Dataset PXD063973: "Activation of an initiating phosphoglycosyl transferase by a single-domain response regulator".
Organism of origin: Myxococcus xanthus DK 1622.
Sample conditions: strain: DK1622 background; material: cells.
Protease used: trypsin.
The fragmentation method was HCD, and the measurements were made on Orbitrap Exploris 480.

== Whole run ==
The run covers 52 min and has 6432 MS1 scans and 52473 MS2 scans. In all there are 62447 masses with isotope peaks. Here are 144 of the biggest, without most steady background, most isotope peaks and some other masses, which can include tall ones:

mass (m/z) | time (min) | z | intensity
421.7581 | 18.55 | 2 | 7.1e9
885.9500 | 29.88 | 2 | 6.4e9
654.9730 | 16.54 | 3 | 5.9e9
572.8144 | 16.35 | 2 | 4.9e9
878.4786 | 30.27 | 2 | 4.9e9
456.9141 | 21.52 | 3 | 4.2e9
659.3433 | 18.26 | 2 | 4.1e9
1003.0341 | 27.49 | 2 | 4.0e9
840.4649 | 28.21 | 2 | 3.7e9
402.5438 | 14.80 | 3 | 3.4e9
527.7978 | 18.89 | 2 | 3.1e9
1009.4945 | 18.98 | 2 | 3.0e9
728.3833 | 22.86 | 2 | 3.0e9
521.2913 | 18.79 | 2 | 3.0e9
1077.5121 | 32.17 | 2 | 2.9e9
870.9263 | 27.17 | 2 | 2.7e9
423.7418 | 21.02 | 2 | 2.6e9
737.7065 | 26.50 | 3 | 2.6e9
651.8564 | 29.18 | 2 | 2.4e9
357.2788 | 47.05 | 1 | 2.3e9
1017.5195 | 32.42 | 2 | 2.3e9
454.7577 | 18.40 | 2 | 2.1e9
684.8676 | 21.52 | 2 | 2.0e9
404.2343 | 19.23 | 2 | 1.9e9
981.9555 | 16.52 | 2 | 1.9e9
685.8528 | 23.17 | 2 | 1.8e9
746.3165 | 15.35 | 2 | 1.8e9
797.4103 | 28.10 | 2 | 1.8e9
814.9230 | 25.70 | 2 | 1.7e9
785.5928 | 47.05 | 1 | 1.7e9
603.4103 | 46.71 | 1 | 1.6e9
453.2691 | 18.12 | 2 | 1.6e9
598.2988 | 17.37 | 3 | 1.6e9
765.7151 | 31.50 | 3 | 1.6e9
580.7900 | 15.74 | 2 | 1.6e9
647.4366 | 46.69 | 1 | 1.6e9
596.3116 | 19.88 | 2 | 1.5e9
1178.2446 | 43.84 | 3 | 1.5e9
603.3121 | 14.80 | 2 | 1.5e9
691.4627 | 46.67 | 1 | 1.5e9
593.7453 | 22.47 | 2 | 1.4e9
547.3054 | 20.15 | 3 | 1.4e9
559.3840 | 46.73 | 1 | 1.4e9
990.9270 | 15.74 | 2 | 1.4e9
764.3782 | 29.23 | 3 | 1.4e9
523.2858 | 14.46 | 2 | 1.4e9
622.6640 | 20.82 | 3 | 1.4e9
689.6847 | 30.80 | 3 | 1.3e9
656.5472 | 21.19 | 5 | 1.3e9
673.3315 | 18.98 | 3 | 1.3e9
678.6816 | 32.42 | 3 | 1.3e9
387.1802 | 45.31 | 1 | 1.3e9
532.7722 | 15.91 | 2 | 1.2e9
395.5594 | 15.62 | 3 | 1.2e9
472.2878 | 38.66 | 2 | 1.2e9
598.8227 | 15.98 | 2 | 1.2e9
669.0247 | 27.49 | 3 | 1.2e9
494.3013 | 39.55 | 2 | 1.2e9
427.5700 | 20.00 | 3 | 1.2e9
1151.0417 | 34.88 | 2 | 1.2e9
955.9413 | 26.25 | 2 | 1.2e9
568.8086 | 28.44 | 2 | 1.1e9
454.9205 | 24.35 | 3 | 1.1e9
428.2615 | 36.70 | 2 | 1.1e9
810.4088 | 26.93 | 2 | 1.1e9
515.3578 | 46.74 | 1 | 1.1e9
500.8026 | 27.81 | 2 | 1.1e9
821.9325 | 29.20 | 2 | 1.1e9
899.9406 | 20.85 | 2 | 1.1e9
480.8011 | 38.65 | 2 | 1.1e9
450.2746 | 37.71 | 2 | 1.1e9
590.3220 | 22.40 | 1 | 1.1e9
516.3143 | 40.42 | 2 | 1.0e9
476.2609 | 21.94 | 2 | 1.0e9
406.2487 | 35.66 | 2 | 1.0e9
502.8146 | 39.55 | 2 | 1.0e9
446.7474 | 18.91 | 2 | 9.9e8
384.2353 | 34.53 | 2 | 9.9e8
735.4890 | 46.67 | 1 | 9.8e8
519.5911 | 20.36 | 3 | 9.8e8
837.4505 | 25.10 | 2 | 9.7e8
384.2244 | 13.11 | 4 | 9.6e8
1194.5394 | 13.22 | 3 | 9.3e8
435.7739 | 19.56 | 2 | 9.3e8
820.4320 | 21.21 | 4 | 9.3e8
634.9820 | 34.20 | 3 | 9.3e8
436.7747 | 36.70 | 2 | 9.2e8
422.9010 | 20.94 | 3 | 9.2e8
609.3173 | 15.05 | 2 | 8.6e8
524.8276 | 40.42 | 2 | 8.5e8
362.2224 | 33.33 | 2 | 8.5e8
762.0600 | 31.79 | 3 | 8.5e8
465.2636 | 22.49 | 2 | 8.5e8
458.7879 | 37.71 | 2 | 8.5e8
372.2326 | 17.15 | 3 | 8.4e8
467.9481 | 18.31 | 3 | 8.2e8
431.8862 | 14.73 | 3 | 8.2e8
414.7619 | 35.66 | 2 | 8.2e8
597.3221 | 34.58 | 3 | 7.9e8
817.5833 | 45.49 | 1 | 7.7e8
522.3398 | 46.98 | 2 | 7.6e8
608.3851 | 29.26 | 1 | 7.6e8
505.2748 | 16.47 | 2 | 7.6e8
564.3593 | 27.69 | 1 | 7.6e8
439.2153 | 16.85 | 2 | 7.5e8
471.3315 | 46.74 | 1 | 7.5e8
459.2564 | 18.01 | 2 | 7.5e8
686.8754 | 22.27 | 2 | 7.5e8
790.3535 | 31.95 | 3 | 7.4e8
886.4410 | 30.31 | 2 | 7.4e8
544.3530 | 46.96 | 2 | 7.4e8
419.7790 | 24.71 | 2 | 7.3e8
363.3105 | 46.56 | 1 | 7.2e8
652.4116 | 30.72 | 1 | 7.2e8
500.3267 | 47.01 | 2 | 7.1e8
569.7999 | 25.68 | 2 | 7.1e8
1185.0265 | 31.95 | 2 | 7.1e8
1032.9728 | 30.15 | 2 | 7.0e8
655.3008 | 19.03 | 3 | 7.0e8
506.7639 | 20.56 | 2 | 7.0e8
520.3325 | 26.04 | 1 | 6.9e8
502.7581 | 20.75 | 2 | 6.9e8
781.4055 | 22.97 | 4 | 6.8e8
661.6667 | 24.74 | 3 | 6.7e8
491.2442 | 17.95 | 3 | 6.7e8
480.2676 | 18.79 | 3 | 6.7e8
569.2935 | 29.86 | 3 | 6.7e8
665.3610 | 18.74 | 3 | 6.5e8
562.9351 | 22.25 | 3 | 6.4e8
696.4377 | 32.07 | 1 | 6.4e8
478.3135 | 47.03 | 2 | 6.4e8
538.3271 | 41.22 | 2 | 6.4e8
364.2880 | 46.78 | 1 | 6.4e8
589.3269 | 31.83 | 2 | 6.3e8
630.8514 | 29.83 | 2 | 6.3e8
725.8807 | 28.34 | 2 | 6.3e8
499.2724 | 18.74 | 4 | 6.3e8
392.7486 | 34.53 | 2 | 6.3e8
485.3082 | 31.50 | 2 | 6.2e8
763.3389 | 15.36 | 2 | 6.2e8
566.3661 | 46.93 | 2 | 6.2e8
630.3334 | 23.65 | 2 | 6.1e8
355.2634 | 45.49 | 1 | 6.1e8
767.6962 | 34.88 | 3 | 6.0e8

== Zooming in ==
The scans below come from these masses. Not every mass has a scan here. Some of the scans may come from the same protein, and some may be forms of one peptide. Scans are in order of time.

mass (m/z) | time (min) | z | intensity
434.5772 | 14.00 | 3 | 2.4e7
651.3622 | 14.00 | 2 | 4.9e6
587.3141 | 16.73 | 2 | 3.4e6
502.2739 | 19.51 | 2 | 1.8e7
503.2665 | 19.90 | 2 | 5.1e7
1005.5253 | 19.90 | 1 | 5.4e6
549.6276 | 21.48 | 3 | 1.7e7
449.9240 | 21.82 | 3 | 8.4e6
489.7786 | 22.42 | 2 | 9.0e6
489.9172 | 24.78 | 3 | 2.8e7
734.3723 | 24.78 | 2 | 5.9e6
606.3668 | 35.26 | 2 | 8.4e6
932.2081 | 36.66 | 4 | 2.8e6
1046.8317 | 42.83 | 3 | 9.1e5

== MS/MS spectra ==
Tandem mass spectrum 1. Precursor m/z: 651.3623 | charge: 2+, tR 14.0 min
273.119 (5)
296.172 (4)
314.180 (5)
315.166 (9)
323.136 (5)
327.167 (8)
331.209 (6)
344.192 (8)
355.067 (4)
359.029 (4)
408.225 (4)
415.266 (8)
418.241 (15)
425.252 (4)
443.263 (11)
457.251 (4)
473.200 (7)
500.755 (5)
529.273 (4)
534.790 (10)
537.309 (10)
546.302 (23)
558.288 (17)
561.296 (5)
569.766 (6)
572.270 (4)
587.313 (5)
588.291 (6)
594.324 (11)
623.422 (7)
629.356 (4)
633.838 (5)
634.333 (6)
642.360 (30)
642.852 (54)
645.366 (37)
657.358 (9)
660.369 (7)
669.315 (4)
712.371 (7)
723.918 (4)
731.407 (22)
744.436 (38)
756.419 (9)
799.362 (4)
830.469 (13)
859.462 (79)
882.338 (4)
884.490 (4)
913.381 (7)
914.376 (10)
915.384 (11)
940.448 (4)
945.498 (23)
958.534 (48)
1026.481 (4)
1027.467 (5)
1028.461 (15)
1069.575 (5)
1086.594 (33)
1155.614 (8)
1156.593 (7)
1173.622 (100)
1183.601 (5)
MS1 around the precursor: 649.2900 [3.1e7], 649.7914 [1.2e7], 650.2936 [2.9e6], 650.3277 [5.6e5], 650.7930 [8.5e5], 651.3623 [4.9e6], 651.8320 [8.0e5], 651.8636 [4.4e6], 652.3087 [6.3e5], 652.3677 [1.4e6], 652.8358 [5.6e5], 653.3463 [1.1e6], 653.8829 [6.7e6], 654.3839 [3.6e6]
Sequences that fit:
1) KSQVDVVQSVGR [99%]
Source protein: Restriction/modification enzyme (MXAN_1808, Q1DBB9)
Fragment annotation: y3 at 331.209; y4 at 418.241; y5 at 546.302; y6 at 645.366; y7 at 744.436; y8 at 859.462; y9 at 958.534; y10 at 1086.594; y11 at 1173.622; y11^2+ at 587.313; b3 at 344.192; b4 at 443.263; b5 at 558.288; b6 at 657.358; b7 at 756.419; b8 at 884.490; y3-17 at 314.180; y5-17 at 529.273; y10-17 at 1069.575; y10-18^2+ at 534.790; y11-18 at 1155.614; y11-17 at 1156.593; b3-17 at 327.167; b4-18 at 425.252; a4 at 415.266; precursor-18^2+ at 642.360; precursor-17^2+ at 642.852; SQV internal at 315.166

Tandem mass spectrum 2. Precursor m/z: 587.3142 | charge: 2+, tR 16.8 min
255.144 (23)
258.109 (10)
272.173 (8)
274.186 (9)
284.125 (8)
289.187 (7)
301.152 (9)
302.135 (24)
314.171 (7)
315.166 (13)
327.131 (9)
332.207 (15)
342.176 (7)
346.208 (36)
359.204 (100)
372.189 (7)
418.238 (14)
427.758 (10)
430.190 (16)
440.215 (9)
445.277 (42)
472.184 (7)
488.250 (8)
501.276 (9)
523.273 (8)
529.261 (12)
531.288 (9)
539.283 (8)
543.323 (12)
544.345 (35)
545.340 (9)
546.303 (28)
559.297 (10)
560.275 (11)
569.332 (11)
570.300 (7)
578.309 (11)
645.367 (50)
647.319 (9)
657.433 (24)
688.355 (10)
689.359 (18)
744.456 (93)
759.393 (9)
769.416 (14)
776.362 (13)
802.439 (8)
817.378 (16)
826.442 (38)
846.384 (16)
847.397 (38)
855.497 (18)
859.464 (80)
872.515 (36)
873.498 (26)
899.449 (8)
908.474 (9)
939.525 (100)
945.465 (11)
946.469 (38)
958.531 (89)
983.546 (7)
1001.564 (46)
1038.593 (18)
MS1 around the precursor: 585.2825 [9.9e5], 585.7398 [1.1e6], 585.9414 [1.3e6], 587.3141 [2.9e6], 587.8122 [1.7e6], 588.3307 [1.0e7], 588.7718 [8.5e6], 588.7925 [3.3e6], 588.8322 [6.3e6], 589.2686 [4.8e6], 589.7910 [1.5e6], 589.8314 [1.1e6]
Against scan 1, this peptide measures about 128.10 Da lighter. Recurring here: that scan's y4, y5, y6, y8 and y9. Moved by the same mass: that scan's b4 to 315.166 (b3 here), b5 to 430.190 (b4 here), b6 to 529.261 (b5 here).
Sequences that fit:
1) SQVDVVQSVGR [99%]
Source protein: Restriction/modification enzyme (MXAN_1808, Q1DBB9)
Fragment annotation: y4 at 418.238; y5 at 546.303; y6 at 645.367; y8 at 859.464; y9 at 958.531; b3 at 315.166; b4 at 430.190; b5 at 529.261; precursor-18^2+ at 578.309; VDV internal at 314.171; QSVG internal at 372.189
Probably co-isolated: TAEQSLVVGAAK, 2+, precursor 587.33. Ions: y3 at 289.187; b3 at 302.135; y4 at 346.208; y5 at 445.277; y6 at 544.345; y7 at 657.433; y8 at 744.456; y9 at 872.515; y10 at 1001.564

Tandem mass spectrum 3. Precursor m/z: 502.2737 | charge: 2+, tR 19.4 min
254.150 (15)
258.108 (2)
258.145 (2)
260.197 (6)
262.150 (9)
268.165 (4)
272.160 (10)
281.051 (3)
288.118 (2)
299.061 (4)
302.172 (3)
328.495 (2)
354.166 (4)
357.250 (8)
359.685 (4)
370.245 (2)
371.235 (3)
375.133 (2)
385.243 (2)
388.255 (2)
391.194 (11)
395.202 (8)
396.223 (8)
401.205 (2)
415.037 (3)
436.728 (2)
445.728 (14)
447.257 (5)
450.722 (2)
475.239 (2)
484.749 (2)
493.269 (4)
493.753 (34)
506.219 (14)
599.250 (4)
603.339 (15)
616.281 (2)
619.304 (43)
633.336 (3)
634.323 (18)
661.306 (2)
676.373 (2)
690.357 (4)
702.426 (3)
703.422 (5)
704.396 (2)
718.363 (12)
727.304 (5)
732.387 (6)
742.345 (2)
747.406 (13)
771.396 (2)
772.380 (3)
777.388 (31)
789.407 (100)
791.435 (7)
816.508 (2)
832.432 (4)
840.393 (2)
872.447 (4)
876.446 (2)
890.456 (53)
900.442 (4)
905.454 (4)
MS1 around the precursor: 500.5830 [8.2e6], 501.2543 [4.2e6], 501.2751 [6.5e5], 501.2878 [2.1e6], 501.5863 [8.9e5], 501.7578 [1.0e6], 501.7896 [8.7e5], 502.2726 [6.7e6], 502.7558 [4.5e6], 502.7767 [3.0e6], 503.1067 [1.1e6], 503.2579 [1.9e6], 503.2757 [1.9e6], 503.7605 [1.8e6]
Sequences that fit:
1) ITGILDESR [99%]
Source protein: Restriction/modification enzyme (MXAN_1808, Q1DBB9)
Fragment annotation: y2 at 262.150; y3 at 391.194; y4 at 506.219; y5 at 619.304; y6 at 732.387; y7 at 789.407; y8 at 890.456; y8^2+ at 445.728; b3 at 272.160; b4 at 385.243; y7-18 at 771.396; y7-17 at 772.380; y8-18 at 872.447; y8-18^2+ at 436.728; b3-18 at 254.150; a4 at 357.250; precursor-18^2+ at 493.269

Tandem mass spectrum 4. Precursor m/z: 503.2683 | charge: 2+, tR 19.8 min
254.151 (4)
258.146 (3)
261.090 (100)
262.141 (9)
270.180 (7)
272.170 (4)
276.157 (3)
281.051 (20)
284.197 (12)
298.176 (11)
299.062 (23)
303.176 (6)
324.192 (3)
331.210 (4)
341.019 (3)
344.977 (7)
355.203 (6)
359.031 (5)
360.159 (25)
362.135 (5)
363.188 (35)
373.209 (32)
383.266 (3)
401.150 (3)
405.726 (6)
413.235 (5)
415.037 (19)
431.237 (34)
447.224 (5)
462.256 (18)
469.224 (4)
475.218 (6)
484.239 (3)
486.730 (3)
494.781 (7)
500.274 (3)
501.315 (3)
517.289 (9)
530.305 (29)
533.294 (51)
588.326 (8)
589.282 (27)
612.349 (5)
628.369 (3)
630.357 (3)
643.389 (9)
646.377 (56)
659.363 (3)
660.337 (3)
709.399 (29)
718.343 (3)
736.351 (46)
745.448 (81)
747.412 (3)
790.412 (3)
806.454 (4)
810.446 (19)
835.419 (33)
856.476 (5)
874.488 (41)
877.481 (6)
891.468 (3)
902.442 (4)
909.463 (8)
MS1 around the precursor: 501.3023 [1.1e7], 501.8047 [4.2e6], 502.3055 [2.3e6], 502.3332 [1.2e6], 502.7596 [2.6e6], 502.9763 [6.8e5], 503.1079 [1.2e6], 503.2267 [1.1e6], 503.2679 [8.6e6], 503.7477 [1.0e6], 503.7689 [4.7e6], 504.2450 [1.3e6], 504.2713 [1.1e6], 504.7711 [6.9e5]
Sequences that fit:
1) MEVIAVTDK [99%]
Source protein: Restriction/modification enzyme (MXAN_1808, Q1DBB9)
Fragment annotation: y2 at 262.141; y3 at 363.188; y4 at 462.256; y5 at 533.294; y6 at 646.377; y7 at 745.448; y8 at 874.488; b2 at 261.090; b3 at 360.159; y5-18^2+ at 258.146; y6-18 at 628.369; y8-18 at 856.476; VIA internal at 284.197; VIAV internal at 383.266

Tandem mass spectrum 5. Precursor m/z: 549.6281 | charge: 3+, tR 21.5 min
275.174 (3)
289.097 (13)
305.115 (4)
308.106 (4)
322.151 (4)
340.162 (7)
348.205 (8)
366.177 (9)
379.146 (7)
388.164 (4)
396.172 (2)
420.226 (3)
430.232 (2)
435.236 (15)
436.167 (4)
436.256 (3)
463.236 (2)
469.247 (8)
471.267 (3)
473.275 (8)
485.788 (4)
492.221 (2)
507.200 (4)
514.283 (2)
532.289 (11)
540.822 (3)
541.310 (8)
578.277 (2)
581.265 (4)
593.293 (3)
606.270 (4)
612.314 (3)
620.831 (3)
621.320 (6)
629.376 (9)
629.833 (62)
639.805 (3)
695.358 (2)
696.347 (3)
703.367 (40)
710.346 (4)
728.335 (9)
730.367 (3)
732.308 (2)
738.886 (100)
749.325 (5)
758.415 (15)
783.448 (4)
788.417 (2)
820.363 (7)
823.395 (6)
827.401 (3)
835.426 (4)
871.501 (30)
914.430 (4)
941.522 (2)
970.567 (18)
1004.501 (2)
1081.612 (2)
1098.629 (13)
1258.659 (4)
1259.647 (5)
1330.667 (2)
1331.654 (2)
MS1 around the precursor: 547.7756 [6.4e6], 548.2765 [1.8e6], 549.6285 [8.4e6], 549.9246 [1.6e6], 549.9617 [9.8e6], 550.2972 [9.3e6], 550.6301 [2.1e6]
Sequences that fit:
1) AVAFC(+57.02)QVIERPTGAK [99%]
Source protein: Restriction/modification enzyme (MXAN_1808, Q1DBB9)
Fragment annotation: y3 at 275.174; y5 at 473.275; y6 at 629.376; y7 at 758.415; y8 at 871.501; y8^2+ at 436.256; y9 at 970.567; y9^2+ at 485.788; y10 at 1098.629; y11 at 1258.659; y11^2+ at 629.833; y12^2+ at 703.367; y12^3+ at 469.247; y13^2+ at 738.886; y14^2+ at 788.417; y10-17^2+ at 541.310; y11-18^2+ at 620.831; y11-17^2+ at 621.320; y13-17^2+ at 730.367; C(+57.02)Q internal at 289.097; FC(+57.02) internal at 308.106; AFC(+57.02) internal at 379.146; C(+57.02)QV internal at 388.164; FC(+57.02)Q internal at 436.167; AFC(+57.02)Q internal at 507.200
Probably co-isolated: SHGVAEFVAQEEMGR, 3+, precursor 549.59. Ions: y4 at 492.221; b6 at 581.265; b7 at 728.335; y6 at 749.325; y7 at 820.363; b8 at 827.401

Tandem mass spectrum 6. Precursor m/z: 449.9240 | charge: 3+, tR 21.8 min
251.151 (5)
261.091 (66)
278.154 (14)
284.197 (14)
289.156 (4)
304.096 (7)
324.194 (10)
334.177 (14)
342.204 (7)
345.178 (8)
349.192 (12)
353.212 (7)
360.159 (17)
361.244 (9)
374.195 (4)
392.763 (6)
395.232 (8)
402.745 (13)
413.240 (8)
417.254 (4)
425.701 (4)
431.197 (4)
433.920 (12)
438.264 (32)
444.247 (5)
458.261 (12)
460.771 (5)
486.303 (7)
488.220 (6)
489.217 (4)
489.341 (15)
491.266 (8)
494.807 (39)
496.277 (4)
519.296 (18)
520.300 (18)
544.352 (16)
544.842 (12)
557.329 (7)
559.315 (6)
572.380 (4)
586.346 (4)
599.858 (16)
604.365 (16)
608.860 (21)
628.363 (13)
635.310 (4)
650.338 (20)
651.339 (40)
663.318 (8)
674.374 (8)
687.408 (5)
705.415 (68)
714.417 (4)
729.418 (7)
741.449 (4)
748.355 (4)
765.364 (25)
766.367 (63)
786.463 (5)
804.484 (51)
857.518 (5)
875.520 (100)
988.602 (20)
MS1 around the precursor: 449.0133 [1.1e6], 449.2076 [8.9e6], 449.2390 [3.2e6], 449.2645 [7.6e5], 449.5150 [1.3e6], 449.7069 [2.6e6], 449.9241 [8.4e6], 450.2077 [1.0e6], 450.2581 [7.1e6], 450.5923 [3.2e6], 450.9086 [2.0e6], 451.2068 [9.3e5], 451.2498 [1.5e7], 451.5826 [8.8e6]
Against scan 4, this peptide measures about 342.23 Da heavier. Recurring here: that scan's b2 and b3. Moved by the same mass: scan 4's y2 to 604.365 (y5 here), y3 to 705.415 (y6 here), y4 to 804.484 (y7 here), y5 to 875.520 (y8 here), y6 to 988.602 (y9 here).
Sequences that fit:
1) MEVIAVTDKITK [99%]
Source protein: Restriction/modification enzyme (MXAN_1808, Q1DBB9)
Fragment annotation: y3 at 361.244; y4 at 489.341; y5 at 604.365; y6 at 705.415; y6^2+ at 353.212; y7 at 804.484; y7^2+ at 402.745; y8 at 875.520; y8^2+ at 438.264; y9 at 988.602; y9^2+ at 494.807; y11^2+ at 608.860; b2 at 261.091; b3 at 360.159; y6-18 at 687.408; y8-18 at 857.518; y11-18^2+ at 599.858; precursor-17^3+ at 444.247; VIA internal at 284.197; EVI-18 internal at 324.194; EVI internal at 342.204; TDK internal at 345.178; EVIA internal at 413.240; TDKI internal at 458.261

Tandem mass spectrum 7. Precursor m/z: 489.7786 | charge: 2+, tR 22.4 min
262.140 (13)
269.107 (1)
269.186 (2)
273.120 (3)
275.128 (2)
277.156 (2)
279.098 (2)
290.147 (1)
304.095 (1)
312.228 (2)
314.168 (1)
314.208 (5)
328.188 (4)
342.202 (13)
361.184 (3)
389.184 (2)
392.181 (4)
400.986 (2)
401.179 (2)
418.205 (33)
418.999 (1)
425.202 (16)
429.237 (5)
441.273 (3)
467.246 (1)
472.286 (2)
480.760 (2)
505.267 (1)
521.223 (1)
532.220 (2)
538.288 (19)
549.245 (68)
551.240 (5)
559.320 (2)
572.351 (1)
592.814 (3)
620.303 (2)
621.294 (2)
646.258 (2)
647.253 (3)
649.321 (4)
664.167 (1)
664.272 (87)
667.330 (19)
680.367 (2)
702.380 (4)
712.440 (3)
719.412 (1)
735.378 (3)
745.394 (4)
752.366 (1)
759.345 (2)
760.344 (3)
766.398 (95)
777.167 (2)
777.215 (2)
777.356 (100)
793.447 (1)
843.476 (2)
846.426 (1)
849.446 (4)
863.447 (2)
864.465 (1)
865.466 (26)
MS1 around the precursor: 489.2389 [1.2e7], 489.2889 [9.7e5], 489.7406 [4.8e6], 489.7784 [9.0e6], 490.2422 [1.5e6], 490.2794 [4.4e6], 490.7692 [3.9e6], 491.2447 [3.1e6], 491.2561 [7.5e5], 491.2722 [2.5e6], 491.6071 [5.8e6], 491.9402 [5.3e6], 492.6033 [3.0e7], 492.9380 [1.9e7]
Sequences that fit:
1) IVVELYDK [99%]
Source protein: Restriction/modification enzyme (MXAN_1808, Q1DBB9)
Fragment annotation: y2 at 262.140; y3 at 425.202; y4 at 538.288; y5 at 667.330; y6 at 766.398; y7 at 865.466; b3 at 312.228; b4 at 441.273; y5-18 at 649.321; VVE internal at 328.188; VEL internal at 342.202; LYD internal at 392.181; VELY internal at 505.267; ELYD internal at 521.223

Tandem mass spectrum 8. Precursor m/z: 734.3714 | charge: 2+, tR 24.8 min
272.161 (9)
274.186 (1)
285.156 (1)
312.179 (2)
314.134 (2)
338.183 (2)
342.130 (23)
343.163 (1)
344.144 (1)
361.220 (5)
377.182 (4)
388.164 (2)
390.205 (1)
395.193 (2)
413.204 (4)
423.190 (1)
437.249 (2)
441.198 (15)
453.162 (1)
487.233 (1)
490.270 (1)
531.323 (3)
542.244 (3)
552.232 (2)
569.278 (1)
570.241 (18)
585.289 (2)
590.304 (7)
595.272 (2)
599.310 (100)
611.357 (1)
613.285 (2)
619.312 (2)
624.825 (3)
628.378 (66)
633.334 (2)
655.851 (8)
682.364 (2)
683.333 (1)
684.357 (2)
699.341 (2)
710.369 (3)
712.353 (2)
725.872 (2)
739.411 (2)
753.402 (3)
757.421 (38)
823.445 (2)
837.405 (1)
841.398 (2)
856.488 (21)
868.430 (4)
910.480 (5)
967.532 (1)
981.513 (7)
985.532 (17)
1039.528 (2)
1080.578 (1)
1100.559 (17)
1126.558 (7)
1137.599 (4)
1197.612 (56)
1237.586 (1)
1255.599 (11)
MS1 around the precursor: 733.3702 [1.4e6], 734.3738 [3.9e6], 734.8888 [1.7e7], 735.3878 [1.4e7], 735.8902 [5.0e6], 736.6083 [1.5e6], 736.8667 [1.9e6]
Sequences that fit:
1) AMQGVLDALQEHR [90%]
Source protein: Restriction/modification enzyme (MXAN_1808, Q1DBB9)
Fragment annotation: y2 at 312.179; y4 at 569.278; y5 at 682.364; y6 at 753.402; y7 at 868.430; y8 at 981.513; y9 at 1080.578; y10 at 1137.599; y11^2+ at 633.334; b4 at 388.164; b5 at 487.233; y11-17^2+ at 624.825

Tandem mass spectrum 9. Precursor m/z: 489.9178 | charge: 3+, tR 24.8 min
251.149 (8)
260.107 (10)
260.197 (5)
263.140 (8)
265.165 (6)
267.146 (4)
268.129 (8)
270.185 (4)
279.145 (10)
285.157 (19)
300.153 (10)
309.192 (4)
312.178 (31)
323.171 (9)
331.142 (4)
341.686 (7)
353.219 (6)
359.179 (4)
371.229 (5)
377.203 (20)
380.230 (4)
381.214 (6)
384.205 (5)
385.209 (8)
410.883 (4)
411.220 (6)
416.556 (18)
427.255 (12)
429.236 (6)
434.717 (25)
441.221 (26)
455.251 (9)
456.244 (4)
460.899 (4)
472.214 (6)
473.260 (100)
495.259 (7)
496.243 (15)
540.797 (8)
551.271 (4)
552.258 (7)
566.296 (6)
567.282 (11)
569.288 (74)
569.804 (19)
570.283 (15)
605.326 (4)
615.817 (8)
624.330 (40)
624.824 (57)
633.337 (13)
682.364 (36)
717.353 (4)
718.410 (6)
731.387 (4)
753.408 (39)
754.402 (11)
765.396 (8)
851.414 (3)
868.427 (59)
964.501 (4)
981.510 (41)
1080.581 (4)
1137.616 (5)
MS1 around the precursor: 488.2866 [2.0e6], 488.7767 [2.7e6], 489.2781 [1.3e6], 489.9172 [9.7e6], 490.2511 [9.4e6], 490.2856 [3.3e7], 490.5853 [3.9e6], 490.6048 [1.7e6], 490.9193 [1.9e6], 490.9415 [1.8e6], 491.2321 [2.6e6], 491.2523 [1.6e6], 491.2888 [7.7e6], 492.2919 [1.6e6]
Same neutral mass as scan 8, at another charge and at about the same time. Shared peaks include that scan's y4, y5, y6, y7, y8, y9, y10 and y11^2+.
Sequences that fit:
1) AMQGVLDALQEHR [99%]
Source protein: Restriction/modification enzyme (MXAN_1808, Q1DBB9)
Fragment annotation: y2 at 312.178; y3 at 441.221; y4 at 569.288; y5 at 682.364; y5^2+ at 341.686; y6 at 753.408; y6^2+ at 377.203; y7 at 868.427; y7^2+ at 434.717; y8 at 981.510; y9 at 1080.581; y9^2+ at 540.797; y10 at 1137.616; y11^2+ at 633.337; b3 at 331.142; y4-18 at 551.271; y4-17 at 552.258; y7-17 at 851.414; y8-17 at 964.501; y11-18^2+ at 624.330; y11-17^2+ at 624.824; MQ internal at 260.107; QGV internal at 285.157; LDA internal at 300.153; GVLD internal at 385.209

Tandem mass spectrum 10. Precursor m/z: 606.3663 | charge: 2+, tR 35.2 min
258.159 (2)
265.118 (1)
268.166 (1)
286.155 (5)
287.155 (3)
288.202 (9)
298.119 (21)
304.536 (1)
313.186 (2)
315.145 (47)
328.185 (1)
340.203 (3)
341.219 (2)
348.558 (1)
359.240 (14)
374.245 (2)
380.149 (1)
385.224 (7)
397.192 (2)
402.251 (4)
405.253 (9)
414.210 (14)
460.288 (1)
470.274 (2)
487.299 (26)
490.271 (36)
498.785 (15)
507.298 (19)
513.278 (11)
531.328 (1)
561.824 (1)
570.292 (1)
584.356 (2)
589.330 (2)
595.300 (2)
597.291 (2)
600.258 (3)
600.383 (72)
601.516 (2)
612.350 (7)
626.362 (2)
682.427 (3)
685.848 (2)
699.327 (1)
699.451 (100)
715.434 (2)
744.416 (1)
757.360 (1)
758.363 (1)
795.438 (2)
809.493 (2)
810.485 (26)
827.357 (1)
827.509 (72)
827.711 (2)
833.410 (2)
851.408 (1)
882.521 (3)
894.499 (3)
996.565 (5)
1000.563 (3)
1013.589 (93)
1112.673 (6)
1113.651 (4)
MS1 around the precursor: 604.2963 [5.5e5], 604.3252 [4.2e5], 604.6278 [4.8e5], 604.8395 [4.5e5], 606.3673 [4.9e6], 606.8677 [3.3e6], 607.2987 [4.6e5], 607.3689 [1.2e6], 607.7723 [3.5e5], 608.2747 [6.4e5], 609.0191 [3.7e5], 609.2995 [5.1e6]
Sequences that fit:
1) VVWQVLQALR [99%]
Source protein: Restriction/modification enzyme (MXAN_1808, Q1DBB9)
Fragment annotation: y2 at 288.202; y3 at 359.240; y4 at 487.299; y5 at 600.383; y6 at 699.451; y7 at 827.509; y8 at 1013.589; y8^2+ at 507.298; b3 at 385.224; b4 at 513.278; b5 at 612.350; y4-17 at 470.274; y6-17 at 682.427; y7-17 at 810.485; y8-17 at 996.565; y8-17^2+ at 498.785; a5 at 584.356; VW-28 internal at 258.159; VW internal at 286.155; LQA internal at 313.186; WQ internal at 315.145; QVL internal at 341.219

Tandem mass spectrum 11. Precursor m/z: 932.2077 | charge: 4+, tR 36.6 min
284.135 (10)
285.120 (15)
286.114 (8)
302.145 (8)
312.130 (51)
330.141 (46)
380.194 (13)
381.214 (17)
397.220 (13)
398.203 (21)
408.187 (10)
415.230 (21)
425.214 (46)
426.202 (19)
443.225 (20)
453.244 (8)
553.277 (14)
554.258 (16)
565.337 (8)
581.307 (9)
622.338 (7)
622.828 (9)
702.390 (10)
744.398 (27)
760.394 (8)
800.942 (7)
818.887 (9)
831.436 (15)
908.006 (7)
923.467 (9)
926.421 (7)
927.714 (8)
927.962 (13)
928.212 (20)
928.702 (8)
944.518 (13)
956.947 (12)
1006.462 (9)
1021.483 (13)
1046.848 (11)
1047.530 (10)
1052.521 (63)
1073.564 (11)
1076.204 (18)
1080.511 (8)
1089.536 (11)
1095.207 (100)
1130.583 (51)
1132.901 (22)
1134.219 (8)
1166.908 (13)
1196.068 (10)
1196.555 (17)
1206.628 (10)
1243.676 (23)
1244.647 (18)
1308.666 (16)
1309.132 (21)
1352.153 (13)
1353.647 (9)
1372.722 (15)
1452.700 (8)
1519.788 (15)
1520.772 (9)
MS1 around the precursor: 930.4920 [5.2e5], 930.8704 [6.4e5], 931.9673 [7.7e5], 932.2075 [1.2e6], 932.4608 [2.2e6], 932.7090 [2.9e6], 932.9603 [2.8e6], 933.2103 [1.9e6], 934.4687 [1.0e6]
Sequences that fit:
1) GGNTIGAPQNLSPKPEQQEMEFEIGEIEHAIYAK [90%]
Source protein: Restriction/modification enzyme (MXAN_1808, Q1DBB9)
Fragment annotation: y3 at 381.214; y5 at 565.337; y6 at 702.390; y7 at 831.436; y8 at 944.518; y9 at 1073.564; y10 at 1130.583; y11 at 1243.676; y11^2+ at 622.338; y11^3+ at 415.230; y12 at 1372.722; y13 at 1519.788; y13^2+ at 760.394; y20^2+ at 1196.068; y23^2+ at 1352.153; y27^3+ at 1052.521; y28^3+ at 1076.204; y29^3+ at 1095.207; y30^3+ at 1132.901; b4 at 330.141; b5 at 443.225; b4-18 at 312.130; b5-18 at 425.214; b5-17 at 426.202; b7-18 at 553.277; b7-17 at 554.258; a4 at 302.145; precursor-18^4+ at 927.714; precursor-17^4+ at 927.962; IEH internal at 380.194; PQNL internal at 453.244; precursor-17^4+ isotope at 928.212

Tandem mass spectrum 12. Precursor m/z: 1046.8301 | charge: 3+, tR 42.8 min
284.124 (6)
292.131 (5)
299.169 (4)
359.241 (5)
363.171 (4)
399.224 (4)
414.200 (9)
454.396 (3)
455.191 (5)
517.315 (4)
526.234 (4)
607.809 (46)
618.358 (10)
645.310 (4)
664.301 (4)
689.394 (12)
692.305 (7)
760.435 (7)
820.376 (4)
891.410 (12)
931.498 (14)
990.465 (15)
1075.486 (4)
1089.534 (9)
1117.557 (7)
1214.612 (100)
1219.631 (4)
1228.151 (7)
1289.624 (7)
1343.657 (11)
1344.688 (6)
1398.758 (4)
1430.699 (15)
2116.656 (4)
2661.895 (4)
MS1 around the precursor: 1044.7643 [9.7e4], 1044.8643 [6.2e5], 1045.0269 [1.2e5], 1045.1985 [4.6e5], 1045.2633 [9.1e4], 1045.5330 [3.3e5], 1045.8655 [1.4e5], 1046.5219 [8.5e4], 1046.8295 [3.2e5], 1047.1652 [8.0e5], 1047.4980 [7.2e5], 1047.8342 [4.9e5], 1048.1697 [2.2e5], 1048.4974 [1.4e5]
Sequences that fit:
1) NIADMFQAVVEAYQQSEPADGNAATSAALR [99%]
Source protein: Restriction/modification enzyme (MXAN_1808, Q1DBB9)
Fragment annotation: y3 at 359.241; y5 at 517.315; y6 at 618.358; y7 at 689.394; y8 at 760.435; y10 at 931.498; y12 at 1117.557; y13 at 1214.612; y13^2+ at 607.809; y14 at 1343.657; y15 at 1430.699; b3 at 299.169; b4 at 414.200; b6 at 692.305; b7 at 820.376; b8 at 891.410; b9 at 990.465; b10 at 1089.534; b12 at 1289.624; PAD internal at 284.124; YQ internal at 292.131; AVVE internal at 399.224; PADGN internal at 455.191

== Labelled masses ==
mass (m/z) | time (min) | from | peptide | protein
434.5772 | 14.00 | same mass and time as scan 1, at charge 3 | KSQVDVVQSVGR | Restriction/modification enzyme (Q1DBB9)
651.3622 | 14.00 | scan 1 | KSQVDVVQSVGR | Restriction/modification enzyme (Q1DBB9)
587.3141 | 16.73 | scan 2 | SQVDVVQSVGR | Restriction/modification enzyme (Q1DBB9)
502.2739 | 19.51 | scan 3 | ITGILDESR | Restriction/modification enzyme (Q1DBB9)
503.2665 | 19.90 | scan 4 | MEVIAVTDK | Restriction/modification enzyme (Q1DBB9)
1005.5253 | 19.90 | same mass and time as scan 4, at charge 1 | MEVIAVTDK | Restriction/modification enzyme (Q1DBB9)
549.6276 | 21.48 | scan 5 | AVAFC(+57.02)QVIERPTGAK | Restriction/modification enzyme (Q1DBB9)
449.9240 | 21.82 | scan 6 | MEVIAVTDKITK | Restriction/modification enzyme (Q1DBB9)
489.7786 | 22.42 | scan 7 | IVVELYDK | Restriction/modification enzyme (Q1DBB9)
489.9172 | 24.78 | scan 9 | AMQGVLDALQEHR | Restriction/modification enzyme (Q1DBB9)
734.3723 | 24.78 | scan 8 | AMQGVLDALQEHR | Restriction/modification enzyme (Q1DBB9)
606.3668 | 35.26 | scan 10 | VVWQVLQALR | Restriction/modification enzyme (Q1DBB9)
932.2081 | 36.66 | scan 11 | GGNTIGAPQNLSPKPEQQEMEFEIGEIEHAIYAK | Restriction/modification enzyme (Q1DBB9)
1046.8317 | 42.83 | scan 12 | NIADMFQAVVEAYQQSEPADGNAATSAALR | Restriction/modification enzyme (Q1DBB9)

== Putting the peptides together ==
- Scans 1, 2, 3, 4, 5, 6, 7, 8, 9, 10, 11 and 12: 11 peptides of Restriction/modification enzyme (MXAN_1808, Q1DBB9). These scans cover residues 472-486, 494-523, 582-593, 632-641, 664-675, 693-726, 755-763, 823-835 and 866-873 of its 1656 residues.